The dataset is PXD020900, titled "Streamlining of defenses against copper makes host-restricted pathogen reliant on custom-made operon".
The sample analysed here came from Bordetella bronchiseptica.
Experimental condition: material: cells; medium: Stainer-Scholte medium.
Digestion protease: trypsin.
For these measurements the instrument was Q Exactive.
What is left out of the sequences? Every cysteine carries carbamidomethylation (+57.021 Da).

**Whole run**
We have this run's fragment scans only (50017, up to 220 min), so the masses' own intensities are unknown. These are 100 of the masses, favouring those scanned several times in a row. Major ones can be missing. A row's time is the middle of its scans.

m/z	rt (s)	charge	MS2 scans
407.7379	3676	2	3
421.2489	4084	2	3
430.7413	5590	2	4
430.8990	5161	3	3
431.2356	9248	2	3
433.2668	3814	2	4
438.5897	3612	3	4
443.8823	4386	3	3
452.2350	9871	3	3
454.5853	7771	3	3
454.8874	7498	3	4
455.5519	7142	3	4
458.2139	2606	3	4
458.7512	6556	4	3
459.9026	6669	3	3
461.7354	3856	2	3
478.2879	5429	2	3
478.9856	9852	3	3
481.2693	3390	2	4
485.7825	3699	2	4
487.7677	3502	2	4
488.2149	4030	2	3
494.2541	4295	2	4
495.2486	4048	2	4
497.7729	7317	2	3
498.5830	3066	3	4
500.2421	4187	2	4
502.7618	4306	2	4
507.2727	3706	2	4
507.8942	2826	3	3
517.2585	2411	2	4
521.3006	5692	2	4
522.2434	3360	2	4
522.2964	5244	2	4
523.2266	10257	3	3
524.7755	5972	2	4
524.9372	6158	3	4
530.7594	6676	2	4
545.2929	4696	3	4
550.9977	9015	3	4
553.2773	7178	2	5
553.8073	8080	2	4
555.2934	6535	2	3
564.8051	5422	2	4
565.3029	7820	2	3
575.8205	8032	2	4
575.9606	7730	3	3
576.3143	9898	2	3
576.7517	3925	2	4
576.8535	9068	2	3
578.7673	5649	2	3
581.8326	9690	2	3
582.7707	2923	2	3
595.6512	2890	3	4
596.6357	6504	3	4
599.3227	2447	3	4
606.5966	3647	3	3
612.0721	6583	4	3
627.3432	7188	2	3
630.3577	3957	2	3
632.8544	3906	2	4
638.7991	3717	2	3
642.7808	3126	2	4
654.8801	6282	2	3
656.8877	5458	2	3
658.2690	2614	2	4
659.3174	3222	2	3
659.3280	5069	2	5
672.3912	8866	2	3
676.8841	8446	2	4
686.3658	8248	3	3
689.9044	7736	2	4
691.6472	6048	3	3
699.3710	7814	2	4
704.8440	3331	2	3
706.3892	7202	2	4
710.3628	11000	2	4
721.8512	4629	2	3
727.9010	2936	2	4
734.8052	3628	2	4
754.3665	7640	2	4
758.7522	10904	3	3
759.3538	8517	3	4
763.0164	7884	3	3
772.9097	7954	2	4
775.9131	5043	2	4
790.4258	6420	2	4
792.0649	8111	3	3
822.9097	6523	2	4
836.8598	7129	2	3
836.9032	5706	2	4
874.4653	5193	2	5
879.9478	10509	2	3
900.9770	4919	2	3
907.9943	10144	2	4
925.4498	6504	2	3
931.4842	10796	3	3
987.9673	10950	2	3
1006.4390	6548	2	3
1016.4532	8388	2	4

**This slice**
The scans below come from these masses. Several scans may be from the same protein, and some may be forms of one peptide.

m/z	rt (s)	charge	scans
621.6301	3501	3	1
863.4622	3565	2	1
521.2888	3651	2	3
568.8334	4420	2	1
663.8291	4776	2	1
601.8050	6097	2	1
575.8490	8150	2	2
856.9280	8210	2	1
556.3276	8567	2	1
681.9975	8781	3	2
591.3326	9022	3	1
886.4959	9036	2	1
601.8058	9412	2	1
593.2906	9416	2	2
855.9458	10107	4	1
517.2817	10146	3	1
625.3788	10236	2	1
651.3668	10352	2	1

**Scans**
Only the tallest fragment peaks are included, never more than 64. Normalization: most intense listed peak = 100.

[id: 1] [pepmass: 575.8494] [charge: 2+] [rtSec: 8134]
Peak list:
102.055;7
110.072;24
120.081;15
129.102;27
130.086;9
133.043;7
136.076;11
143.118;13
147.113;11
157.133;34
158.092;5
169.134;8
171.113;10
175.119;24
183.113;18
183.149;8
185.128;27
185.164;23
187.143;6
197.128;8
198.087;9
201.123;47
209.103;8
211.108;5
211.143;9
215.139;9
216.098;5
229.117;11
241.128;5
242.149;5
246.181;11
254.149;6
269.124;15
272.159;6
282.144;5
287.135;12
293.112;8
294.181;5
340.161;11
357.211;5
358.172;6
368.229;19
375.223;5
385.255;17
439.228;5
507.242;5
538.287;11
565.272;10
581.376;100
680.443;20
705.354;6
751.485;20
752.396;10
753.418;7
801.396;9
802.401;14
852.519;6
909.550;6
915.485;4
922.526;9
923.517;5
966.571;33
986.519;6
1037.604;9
Interpretation: LAGGTAVPVPLR
Match probability: 99%
Source protein: Methionine aminotransferase (L490_4845, A0ABR4RG35)
Identified fragments: {"a_2+": 157.13, "y_1-NH3+": 158.09, "y_1+": 175.12, "b_2+": 185.13, "GGT-H2O internal": 198.09, "GGT internal": 216.10, "b_3+": 242.15, "TAV-H2O internal": 254.15, "TAV internal": 272.16, "AGGT internal": 287.14, "PVP internal": 294.18, "y_3-NH3+": 368.23, "y_3+": 385.26, "y_5+": 581.38, "y_6+": 680.44, "y_7+": 751.49, "y_9+": 909.55, "y_10+": 966.57, "y_11+": 1037.60}

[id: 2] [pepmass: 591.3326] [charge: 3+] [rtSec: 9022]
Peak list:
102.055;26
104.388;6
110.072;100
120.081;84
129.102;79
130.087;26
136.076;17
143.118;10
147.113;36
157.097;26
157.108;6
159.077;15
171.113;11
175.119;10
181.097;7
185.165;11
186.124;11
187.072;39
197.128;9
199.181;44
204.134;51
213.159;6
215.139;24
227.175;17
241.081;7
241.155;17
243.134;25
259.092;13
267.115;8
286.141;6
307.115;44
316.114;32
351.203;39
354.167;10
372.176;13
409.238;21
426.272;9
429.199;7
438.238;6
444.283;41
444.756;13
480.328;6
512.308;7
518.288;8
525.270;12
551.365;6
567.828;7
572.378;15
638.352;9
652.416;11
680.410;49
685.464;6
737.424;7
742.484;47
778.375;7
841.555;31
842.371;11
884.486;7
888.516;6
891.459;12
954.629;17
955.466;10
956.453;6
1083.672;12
Interpretation: RPLLAEHAFVISSFGK
Match probability: 99%
Source protein: Methionine aminotransferase (L490_4845, A0ABR4RG35)
Identified fragments: {"Imm-E": 102.06, "Imm-H": 110.07, "Imm-F": 120.08, "y_1-H2O+": 129.10, "y_1-NH3+": 130.09, "y_1+": 147.11, "b_3-H2O++": 175.12, "y_2-H2O+": 186.12, "y_2+": 204.13, "y_3+": 351.20, "b_7++": 409.24, "y_4+": 438.24, "b_8++": 444.76, "b_4+": 480.33, "b_9++": 518.29, "y_5+": 525.27, "b_5+": 551.37, "b_10++": 567.83, "y_6+": 638.35, "a_6+": 652.42, "b_6+": 680.41, "y_7+": 737.42, "y_8+": 884.49, "b_8+": 888.52}

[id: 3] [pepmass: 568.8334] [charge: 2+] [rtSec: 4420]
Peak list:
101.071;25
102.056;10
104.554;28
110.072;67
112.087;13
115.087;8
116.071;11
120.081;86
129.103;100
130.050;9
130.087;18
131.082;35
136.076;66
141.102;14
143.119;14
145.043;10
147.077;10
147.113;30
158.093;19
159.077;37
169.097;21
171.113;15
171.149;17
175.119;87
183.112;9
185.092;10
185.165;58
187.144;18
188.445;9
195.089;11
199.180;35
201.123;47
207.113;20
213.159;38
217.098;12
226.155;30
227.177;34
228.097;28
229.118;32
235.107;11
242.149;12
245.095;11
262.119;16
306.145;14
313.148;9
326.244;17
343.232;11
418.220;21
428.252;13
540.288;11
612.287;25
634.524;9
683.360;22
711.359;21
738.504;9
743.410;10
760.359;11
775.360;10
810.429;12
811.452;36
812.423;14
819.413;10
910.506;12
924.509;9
Interpretation: IIVVVGHGADR via the M+1 peak
Match probability: 20%
Other possibilities: VLLQLSGHNR (15%)
Different peptides fit this precursor.
Source protein: Bifunctional protein GlmU (glmU, Q7WE21), if the peptide is right
Identified fragments (top candidate): {"Imm-H": 110.07, "Imm-R-NH3": 112.09, "y_1-NH3+": 158.09, "y_1+": 175.12, "a_2+": 199.18, "b_2+": 227.18, "b_3+": 326.24, "y_6+": 612.29, "y_7+": 711.36, "y_8+": 810.43}

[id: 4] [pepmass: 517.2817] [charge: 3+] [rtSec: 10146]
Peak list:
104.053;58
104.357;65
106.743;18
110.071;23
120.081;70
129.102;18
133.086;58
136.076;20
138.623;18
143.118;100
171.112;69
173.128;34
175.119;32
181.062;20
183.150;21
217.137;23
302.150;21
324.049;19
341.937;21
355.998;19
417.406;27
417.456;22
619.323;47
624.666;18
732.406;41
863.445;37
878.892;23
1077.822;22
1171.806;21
Interpretation: unidentified

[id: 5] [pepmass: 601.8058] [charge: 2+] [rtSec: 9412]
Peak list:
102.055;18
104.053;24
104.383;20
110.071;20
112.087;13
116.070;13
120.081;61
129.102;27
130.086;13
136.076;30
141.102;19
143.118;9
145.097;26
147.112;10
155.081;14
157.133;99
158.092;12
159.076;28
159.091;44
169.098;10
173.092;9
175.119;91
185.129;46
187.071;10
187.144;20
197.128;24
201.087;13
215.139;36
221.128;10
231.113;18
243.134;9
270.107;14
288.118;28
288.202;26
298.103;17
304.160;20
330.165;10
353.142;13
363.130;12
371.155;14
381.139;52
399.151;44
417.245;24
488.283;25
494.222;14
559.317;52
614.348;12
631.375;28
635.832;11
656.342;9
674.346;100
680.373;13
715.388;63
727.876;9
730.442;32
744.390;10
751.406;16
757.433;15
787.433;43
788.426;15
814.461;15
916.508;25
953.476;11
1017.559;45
Interpretation: QDATLDAAIER
Match probability: 99%
Source protein: Methionine aminotransferase (L490_4845, A0ABR4RG35)
Identified fragments: {"Imm-E": 102.06, "Imm-R-NH3": 112.09, "y_1-NH3+": 158.09, "y_1+": 175.12, "DAT-H2O internal": 270.11, "DAT internal": 288.12, "b_3-NH3+": 298.10, "y_2+": 304.16, "TLD internal": 330.17, "b_4-NH3+": 399.15, "y_3+": 417.25, "y_4+": 488.28, "y_5+": 559.32, "y_6-H2O+": 656.34, "y_6+": 674.35, "y_7+": 787.43}
Looks chimeric with: AITGEVTLELR/2 at m/z 601.34, with b_2+ 185.13, y_2+ 288.20, y_5+ 631.38, y_6+ 730.44, y_8+ 916.51, y_9+ 1017.56

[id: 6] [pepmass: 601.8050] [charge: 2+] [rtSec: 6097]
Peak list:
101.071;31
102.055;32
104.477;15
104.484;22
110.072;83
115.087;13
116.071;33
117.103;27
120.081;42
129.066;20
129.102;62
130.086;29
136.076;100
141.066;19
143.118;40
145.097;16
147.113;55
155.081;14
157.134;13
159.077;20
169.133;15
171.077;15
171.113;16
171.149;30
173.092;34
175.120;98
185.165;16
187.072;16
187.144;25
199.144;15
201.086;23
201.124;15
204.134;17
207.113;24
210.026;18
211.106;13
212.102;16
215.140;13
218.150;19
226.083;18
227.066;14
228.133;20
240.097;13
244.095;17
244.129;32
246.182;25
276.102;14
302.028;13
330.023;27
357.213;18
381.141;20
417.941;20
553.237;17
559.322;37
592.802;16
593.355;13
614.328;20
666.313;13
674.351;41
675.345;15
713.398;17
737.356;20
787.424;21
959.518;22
Same precursor as scan 5, but 55 min earlier. Recurring here: that scan's y_1+, y_5+ and y_6+.
Interpretation: QDATLDAAIER
Match probability: 99%
Source protein: Methionine aminotransferase (L490_4845, A0ABR4RG35)
Identified fragments: {"a_1+": 101.07, "Imm-E": 102.06, "y_1+": 175.12, "b_2-H2O+": 226.08, "b_2-NH3+": 227.07, "b_2+": 244.10, "y_5+": 559.32, "precursor-H2O++": 592.80, "y_6+": 674.35, "y_9+": 959.52}

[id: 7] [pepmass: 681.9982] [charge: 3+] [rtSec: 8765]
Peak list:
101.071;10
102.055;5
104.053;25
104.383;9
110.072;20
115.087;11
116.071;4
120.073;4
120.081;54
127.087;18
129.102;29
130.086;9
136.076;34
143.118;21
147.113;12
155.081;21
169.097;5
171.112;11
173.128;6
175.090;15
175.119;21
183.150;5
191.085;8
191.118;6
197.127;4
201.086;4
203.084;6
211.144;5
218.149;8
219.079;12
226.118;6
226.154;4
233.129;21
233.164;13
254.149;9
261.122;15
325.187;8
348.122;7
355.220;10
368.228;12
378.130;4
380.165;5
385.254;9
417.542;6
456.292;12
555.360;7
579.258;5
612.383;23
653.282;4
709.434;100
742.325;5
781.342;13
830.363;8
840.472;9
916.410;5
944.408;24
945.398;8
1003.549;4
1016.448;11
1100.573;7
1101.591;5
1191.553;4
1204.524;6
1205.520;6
Interpretation: AMAAGHNQYPYMPGVAPLR
Match probability: 99%
Source protein: Methionine aminotransferase (L490_4845, A0ABR4RG35)
Identified fragments: {"Imm-Q": 101.07, "Imm-M": 104.05, "Imm-H": 110.07, "PG-CO internal": 127.09, "Imm-Y": 136.08, "VA-CO internal": 143.12, "PG internal": 155.08, "AP internal": 169.10, "VA internal": 171.11, "a_2+": 175.09, "y_1+": 175.12, "PL-CO internal": 183.15, "b_2+": 203.08, "PL internal": 211.14, "PGV internal": 254.15, "b_6-H2O++": 261.12, "PGVA internal": 325.19, "y_7++": 355.22, "y_3-NH3+": 368.23, "HNQ internal": 380.17, "y_3+": 385.25, "y_4+": 456.29, "y_5+": 555.36, "y_6+": 612.38, "b_7+": 653.28, "y_7+": 709.43, "b_8+": 781.34, "b_16++": 830.36, "y_8+": 840.47, "a_9+": 916.41, "b_9+": 944.41, "y_9+": 1003.55, "b_11+": 1204.52, "b_11+ isotope": 1205.52}

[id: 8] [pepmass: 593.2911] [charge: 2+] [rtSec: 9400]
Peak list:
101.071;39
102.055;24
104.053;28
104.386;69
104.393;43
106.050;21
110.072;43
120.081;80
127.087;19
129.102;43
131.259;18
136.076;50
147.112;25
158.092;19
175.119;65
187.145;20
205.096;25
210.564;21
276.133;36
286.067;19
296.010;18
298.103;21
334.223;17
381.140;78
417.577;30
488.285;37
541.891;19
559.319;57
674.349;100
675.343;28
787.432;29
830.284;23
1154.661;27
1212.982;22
Against scan 6, this peptide measures about 17.03 Da lighter. Recurring here: that scan's y_1+, y_5+ and y_6+.
Interpretation: [Gln->pyro-Glu]-QDATLDAAIER
Match probability: 99%
Source protein: Methionine aminotransferase (L490_4845, A0ABR4RG35)
Identified fragments: {"Imm-Q": 101.07, "Imm-E": 102.06, "y_1-NH3+": 158.09, "y_1+": 175.12, "b_3+": 298.10, "b_4-H2O+": 381.14, "y_4+": 488.29, "y_5+": 559.32, "y_6+": 674.35, "y_7+": 787.43}

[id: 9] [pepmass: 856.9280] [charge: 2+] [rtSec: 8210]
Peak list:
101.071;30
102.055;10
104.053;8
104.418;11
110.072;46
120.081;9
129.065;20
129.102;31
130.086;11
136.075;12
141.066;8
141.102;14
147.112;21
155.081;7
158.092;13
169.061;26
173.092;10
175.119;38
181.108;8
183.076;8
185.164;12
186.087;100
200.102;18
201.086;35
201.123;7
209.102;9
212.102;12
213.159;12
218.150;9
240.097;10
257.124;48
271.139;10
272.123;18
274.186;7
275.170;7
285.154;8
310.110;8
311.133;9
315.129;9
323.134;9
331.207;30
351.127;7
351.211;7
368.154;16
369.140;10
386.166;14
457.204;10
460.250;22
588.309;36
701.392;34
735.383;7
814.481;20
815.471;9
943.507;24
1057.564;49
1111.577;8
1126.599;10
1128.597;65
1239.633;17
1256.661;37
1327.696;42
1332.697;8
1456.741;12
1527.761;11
Interpretation: GQAEAQANELLQEGVR
Match probability: 99%
Source protein: PF11924 family protein (L490_4966, A0ABR4RGZ7)
Identified fragments: {"Imm-Q": 101.07, "Imm-E": 102.06, "a_2+": 158.09, "b_2-NH3+": 169.06, "AE-CO internal": 173.09, "y_1+": 175.12, "AE-H2O internal": 183.08, "b_2+": 186.09, "QA internal": 200.10, "AE internal": 201.09, "b_3-NH3+": 240.10, "b_3+": 257.12, "AQA internal": 271.14, "AEA internal": 272.12, "y_2+": 274.19, "ANE internal": 315.13, "y_3+": 331.21, "b_4-H2O+": 368.15, "b_4-NH3+": 369.14, "b_4+": 386.17, "b_5+": 457.20, "y_4+": 460.25, "y_5+": 588.31, "y_6+": 701.39, "y_7+": 814.48, "y_8+": 943.51, "y_9+": 1057.56, "y_10-NH3+": 1111.58, "y_10+": 1128.60, "y_11-NH3+": 1239.63, "y_11+": 1256.66, "y_12+": 1327.70, "y_13+": 1456.74, "y_14+": 1527.76}

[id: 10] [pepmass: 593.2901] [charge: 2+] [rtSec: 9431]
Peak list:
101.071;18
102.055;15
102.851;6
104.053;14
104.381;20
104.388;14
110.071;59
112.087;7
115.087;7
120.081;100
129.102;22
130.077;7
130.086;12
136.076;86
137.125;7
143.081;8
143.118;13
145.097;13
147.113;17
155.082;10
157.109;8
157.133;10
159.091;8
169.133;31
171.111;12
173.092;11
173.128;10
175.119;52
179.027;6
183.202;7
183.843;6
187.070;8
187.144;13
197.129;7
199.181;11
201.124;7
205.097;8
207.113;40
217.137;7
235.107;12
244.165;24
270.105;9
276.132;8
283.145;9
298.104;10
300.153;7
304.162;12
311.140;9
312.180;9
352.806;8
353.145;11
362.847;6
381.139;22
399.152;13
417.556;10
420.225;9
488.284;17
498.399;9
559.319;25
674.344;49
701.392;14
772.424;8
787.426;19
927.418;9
Same precursor as scan 8. The peaks in common include scan 8's b_3+, y_1+, y_4+, y_5+, y_6+ and y_7+.
Interpretation: [Gln->pyro-Glu]-QDATLDAAIER
Match probability: 99%
Source protein: Methionine aminotransferase (L490_4845, A0ABR4RG35)
Identified fragments: {"Imm-Q": 101.07, "Imm-E": 102.06, "Imm-R-NH3": 112.09, "y_1-H2O+": 157.11, "y_1+": 175.12, "a_3+": 270.11, "b_3+": 298.10, "LDA internal": 300.15, "y_2+": 304.16, "b_4-H2O+": 381.14, "b_4+": 399.15, "y_4+": 488.28, "y_5+": 559.32, "y_6+": 674.34, "y_7+": 787.43}

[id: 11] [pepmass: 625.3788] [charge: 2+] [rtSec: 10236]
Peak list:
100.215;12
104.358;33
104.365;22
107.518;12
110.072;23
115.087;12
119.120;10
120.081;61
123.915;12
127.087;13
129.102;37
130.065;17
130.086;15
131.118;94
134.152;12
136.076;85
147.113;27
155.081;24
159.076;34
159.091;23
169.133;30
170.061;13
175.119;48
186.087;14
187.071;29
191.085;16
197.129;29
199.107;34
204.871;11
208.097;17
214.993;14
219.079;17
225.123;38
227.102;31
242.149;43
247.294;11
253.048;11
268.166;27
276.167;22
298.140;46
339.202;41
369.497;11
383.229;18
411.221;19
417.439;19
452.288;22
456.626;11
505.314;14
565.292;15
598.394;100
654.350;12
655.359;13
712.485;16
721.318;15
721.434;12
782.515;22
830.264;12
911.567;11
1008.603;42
Interpretation: LQPEALPGLAIK
Match probability: 90%
Source protein: PF11924 family protein (L490_4966, A0ABR4RGZ7)
Identified fragments: {"y_1-H2O+": 129.10, "y_1-NH3+": 130.09, "y_1+": 147.11, "b_2-NH3+": 225.12, "b_2+": 242.15, "LPG internal": 268.17, "PEA internal": 298.14, "b_3+": 339.20, "PEAL internal": 411.22, "PGLAI internal": 452.29, "y_6+": 598.39, "y_8+": 782.52, "y_9+": 911.57, "y_10+": 1008.60}

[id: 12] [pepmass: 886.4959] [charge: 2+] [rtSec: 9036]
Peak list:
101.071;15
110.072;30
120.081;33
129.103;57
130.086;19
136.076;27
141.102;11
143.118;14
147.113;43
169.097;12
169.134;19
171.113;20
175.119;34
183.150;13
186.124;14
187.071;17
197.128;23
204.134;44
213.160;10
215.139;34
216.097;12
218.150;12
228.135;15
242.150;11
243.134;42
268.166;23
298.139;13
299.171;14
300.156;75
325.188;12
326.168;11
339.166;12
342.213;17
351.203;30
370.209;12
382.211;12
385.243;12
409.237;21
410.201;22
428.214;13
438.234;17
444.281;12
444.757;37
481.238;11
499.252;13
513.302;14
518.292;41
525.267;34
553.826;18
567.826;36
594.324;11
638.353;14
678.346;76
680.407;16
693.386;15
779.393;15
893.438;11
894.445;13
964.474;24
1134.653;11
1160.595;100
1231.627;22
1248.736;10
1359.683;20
Same neutral mass as scan 2, at another charge and at about the same time. Shared peaks include scan 2's b_9++, b_10++, y_1+, y_2+, y_3+, y_4+, y_5+ and y_6+.
Interpretation: RPLLAEHAFVISSFGK
Match probability: 99%
Source protein: Methionine aminotransferase (L490_4845, A0ABR4RG35)
Identified fragments: {"Imm-H": 110.07, "Imm-F": 120.08, "y_1-H2O+": 129.10, "y_1-NH3+": 130.09, "y_1+": 147.11, "y_2-H2O+": 186.12, "y_2+": 204.13, "y_3+": 351.20, "y_4+": 438.23, "b_8++": 444.76, "b_9++": 518.29, "y_5+": 525.27, "b_10++": 567.83, "y_6+": 638.35, "b_6+": 680.41, "b_10+": 1134.65}
Looks chimeric with: LEGLGAAPVANTPAEYAK/2 at m/z 886.46, with y_2+ 218.15, b_2+ 243.13, b_3+ 300.16, y_6+ 678.35, y_7+ 779.39, y_8+ 893.44, y_9+ 964.47, y_11+ 1160.60, y_12+ 1231.63, y_14+ 1359.68

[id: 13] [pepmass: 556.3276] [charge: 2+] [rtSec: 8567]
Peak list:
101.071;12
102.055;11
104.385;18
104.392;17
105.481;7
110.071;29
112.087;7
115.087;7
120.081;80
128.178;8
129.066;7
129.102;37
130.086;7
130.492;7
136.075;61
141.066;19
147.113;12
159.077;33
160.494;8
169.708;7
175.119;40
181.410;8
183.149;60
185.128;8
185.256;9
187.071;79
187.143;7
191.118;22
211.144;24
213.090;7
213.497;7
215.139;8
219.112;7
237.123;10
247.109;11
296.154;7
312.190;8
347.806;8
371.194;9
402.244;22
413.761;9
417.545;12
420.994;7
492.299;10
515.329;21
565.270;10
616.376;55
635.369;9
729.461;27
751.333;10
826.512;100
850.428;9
Interpretation: GEVPLTLGAVR
Match probability: 99%
Source protein: PF11924 family protein (L490_4966, A0ABR4RGZ7)
Identified fragments: {"Imm-E": 102.06, "Imm-R-NH3": 112.09, "a_2+": 159.08, "y_1+": 175.12, "b_2+": 187.07, "PLT internal": 312.19, "y_4+": 402.24, "y_8++": 413.76, "y_5+": 515.33, "y_6+": 616.38, "y_7+": 729.46, "y_8+": 826.51}

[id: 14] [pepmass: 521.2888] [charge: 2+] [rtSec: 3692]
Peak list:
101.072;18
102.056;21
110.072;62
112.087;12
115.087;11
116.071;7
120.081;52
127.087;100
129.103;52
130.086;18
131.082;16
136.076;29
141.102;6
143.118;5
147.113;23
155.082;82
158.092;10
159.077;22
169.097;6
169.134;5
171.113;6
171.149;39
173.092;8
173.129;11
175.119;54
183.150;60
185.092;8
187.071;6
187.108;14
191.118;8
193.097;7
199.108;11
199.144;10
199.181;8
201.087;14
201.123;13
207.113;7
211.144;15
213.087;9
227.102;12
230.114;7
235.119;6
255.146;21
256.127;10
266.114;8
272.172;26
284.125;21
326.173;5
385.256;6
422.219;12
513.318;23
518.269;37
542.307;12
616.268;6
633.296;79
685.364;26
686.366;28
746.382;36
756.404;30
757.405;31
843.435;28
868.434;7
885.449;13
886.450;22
Interpretation: none found
Some peaks fit a peptide that may have been co-isolated: GPEAGDQLPR/2 at m/z 520.26, with b_2+ 155.08, y_1+ 175.12, y_2+ 272.17, b_3+ 284.13, y_3+ 385.26, y_4+ 513.32, y_6+ 685.36, y_7+ 756.40

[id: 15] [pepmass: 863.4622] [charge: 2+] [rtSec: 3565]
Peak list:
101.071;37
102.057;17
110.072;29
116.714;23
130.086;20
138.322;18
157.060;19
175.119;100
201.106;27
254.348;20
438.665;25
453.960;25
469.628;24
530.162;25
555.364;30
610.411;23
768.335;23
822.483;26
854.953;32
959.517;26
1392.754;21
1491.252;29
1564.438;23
Interpretation: unknown

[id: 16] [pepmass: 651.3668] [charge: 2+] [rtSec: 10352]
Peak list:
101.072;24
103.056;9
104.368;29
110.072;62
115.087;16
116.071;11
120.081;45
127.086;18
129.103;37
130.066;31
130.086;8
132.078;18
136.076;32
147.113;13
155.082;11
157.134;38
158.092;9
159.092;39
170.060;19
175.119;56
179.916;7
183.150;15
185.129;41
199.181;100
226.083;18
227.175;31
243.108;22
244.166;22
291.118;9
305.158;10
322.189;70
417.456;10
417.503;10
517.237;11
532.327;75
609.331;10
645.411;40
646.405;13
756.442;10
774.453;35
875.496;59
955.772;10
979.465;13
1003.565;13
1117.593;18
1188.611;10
Interpretation: LANQTELPFLR
Match probability: 99%
Source protein: PF11924 family protein (L490_4966, A0ABR4RGZ7)
Identified fragments: {"Imm-Q": 101.07, "Imm-F": 120.08, "a_2+": 157.13, "y_1-NH3+": 158.09, "y_1+": 175.12, "b_2+": 185.13, "y_4+": 532.33, "y_5+": 645.41, "y_6-H2O+": 756.44, "y_6+": 774.45, "y_7+": 875.50, "y_8+": 1003.57, "y_9+": 1117.59}

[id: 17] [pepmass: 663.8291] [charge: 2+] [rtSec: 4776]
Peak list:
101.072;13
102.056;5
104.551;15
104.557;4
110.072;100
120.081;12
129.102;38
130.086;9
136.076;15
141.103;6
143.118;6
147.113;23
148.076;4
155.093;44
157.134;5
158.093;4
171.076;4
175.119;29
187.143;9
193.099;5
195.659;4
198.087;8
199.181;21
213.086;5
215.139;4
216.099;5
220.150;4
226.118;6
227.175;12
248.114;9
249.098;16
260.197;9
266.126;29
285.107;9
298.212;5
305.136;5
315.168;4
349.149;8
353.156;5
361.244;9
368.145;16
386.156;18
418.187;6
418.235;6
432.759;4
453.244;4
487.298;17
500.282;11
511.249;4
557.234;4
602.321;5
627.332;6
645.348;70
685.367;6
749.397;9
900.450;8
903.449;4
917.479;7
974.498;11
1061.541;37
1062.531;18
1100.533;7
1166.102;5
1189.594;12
Interpretation: HQSGPAFDLQAR
Match probability: 99%
Source protein: PF11924 family protein (L490_4966, A0ABR4RGZ7)
Identified fragments: {"Imm-Q": 101.07, "Imm-H": 110.07, "Imm-F": 120.08, "y_1-NH3+": 158.09, "y_1+": 175.12, "GPA internal": 226.12, "b_2-H2O+": 248.11, "b_2-NH3+": 249.10, "b_2+": 266.13, "b_3+": 353.16, "y_4+": 487.30, "y_5+": 602.32, "y_6+": 749.40, "y_8-NH3+": 900.45, "y_8+": 917.48, "y_9+": 974.50, "y_10+": 1061.54, "y_11+": 1189.59}

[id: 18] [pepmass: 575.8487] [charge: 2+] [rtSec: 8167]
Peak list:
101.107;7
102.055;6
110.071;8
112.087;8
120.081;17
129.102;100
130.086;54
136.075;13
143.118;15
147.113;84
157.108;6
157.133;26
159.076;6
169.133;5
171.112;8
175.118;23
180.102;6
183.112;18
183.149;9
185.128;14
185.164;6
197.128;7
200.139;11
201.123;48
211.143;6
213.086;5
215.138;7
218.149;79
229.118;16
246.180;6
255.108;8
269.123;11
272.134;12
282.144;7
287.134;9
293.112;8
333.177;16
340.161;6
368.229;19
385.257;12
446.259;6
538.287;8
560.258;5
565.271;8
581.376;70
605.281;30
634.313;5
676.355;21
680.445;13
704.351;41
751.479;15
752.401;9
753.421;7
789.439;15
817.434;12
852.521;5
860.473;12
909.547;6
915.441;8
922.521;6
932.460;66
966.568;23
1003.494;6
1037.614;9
The same precursor as scan 1. The peaks in common include that scan's y_1+, y_3+, y_5+, y_6+, y_7+, y_9+, y_10+ and y_11+.
Interpretation: LAGGTAVPVPLR
Match probability: 99%
Source protein: Methionine aminotransferase (L490_4845, A0ABR4RG35)
Identified fragments: {"Imm-R-NH3": 112.09, "y_1-H2O+": 157.11, "a_2+": 157.13, "y_1+": 175.12, "b_2+": 185.13, "AGGT internal": 287.13, "y_3-NH3+": 368.23, "y_3+": 385.26, "y_5+": 581.38, "y_6+": 680.45, "y_7+": 751.48, "y_8+": 852.52, "y_9+": 909.55, "y_10+": 966.57, "y_11+": 1037.61}
Looks chimeric with: RDWFVIDAK/2 at m/z 575.30, with y_1+ 147.11, y_2+ 218.15, b_2+ 272.13, y_3+ 333.18, y_4+ 446.26, b_4+ 605.28, b_5+ 704.35, b_6+ 817.43, b_7+ 932.46, b_8+ 1003.49

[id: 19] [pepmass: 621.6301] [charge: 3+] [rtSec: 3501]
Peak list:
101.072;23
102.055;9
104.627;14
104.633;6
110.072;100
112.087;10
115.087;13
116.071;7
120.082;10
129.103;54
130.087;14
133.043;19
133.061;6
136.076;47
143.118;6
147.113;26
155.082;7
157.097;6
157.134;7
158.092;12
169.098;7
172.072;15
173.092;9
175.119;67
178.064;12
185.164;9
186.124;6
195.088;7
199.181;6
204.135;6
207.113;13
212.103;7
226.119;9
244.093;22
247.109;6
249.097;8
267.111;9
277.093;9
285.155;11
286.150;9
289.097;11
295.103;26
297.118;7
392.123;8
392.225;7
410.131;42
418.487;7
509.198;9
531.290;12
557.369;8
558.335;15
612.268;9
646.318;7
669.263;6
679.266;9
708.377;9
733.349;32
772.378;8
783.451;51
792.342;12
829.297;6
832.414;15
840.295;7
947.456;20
Interpretation: GHHM[Oxidation]EAICQPQAQLAR
Match probability: 90%
Source protein: Glycosyltransferase 4-like domain protein (L490_3253, A0ABR4RHA4)
Identified fragments: {"Imm-Q": 101.07, "Imm-E": 102.06, "Imm-H": 110.07, "Imm-R-NH3": 112.09, "Imm-C(cam)": 133.04, "y_1-NH3+": 158.09, "y_1+": 175.12, "b_2+": 195.09, "y_7++": 392.23, "y_5+": 558.34, "b_6+": 679.27, "y_7+": 783.45, "b_7+": 792.34}

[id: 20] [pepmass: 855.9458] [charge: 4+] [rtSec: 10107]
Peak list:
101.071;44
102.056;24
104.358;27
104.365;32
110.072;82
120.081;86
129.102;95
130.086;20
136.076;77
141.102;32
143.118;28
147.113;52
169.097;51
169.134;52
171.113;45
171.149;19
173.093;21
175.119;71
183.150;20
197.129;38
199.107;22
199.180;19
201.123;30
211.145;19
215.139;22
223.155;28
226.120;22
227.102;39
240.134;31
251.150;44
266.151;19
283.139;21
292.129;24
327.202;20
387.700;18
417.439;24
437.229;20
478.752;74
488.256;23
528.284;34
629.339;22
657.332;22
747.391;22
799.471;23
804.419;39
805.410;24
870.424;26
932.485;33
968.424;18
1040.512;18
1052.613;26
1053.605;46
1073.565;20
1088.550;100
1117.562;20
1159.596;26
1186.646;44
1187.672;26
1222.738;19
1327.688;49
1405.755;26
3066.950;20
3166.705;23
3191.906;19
Interpretation: HLTIDHGVTVIPVSAFYQNPAAPESNHHLVR via the M+1 peak
Match probability: 90%
Source protein: Methionine aminotransferase (L490_4845, A0ABR4RG35)
Identified fragments: {"Imm-Q": 101.07, "Imm-E": 102.06, "Imm-H": 110.07, "Imm-F": 120.08, "Imm-Y": 136.08, "y_1+": 175.12, "a_2+": 223.16, "PAA internal": 240.13, "b_2+": 251.15, "NPA internal": 283.14, "b_7++": 387.70, "b_8++": 437.23, "b_9-H2O++": 478.75, "b_10-H2O++": 528.28, "b_10+": 1073.57, "y_9+": 1088.55, "y_20++": 1117.56, "y_10+": 1159.60, "b_11+": 1186.65, "y_12+": 1327.69}

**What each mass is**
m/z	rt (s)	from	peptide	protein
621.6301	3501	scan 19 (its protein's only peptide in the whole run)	GHHM[Oxidation]EAICQPQAQLAR	Glycosyltransferase 4-like domain protein (A0ABR4RHA4) (rests on one peptide)
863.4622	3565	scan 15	no label	-
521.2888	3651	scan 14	no label	-
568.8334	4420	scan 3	IIVVVGHGADR via the M+1 peak (only a guess)	glmU, if the peptide is right
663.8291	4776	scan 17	HQSGPAFDLQAR	PF11924 family protein (A0ABR4RGZ7)
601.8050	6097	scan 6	QDATLDAAIER	Methionine aminotransferase (A0ABR4RG35)
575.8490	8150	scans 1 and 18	LAGGTAVPVPLR	Methionine aminotransferase (A0ABR4RG35)
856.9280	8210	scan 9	GQAEAQANELLQEGVR	PF11924 family protein (A0ABR4RGZ7)
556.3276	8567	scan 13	GEVPLTLGAVR	PF11924 family protein (A0ABR4RGZ7)
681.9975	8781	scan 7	AMAAGHNQYPYMPGVAPLR	Methionine aminotransferase (A0ABR4RG35)
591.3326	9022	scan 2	RPLLAEHAFVISSFGK	Methionine aminotransferase (A0ABR4RG35)
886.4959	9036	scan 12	RPLLAEHAFVISSFGK	Methionine aminotransferase (A0ABR4RG35)
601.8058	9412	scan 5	QDATLDAAIER	Methionine aminotransferase (A0ABR4RG35)
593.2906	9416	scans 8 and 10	[Gln->pyro-Glu]-QDATLDAAIER	Methionine aminotransferase (A0ABR4RG35)
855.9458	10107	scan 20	HLTIDHGVTVIPVSAFYQNPAAPESNHHLVR via the M+1 peak	Methionine aminotransferase (A0ABR4RG35)
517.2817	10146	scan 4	no label	-
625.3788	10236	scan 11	LQPEALPGLAIK	PF11924 family protein (A0ABR4RGZ7)
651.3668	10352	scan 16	LANQTELPFLR	PF11924 family protein (A0ABR4RGZ7)

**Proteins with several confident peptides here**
- Scans 1, 2, 5, 6, 7, 8, 10, 12, 18 and 20: 5 peptides of Methionine aminotransferase (L490_4845, A0ABR4RG35). These scans cover residues 49-67, 128-139, 220-235, 338-368 and 374-384 of its 388 residues.
- Scans 9, 11, 13, 16 and 17: 5 peptides of PF11924 family protein (L490_4966, A0ABR4RGZ7). These scans cover residues 65-91, 219-230, 304-315 and 424-434 of its 936 residues.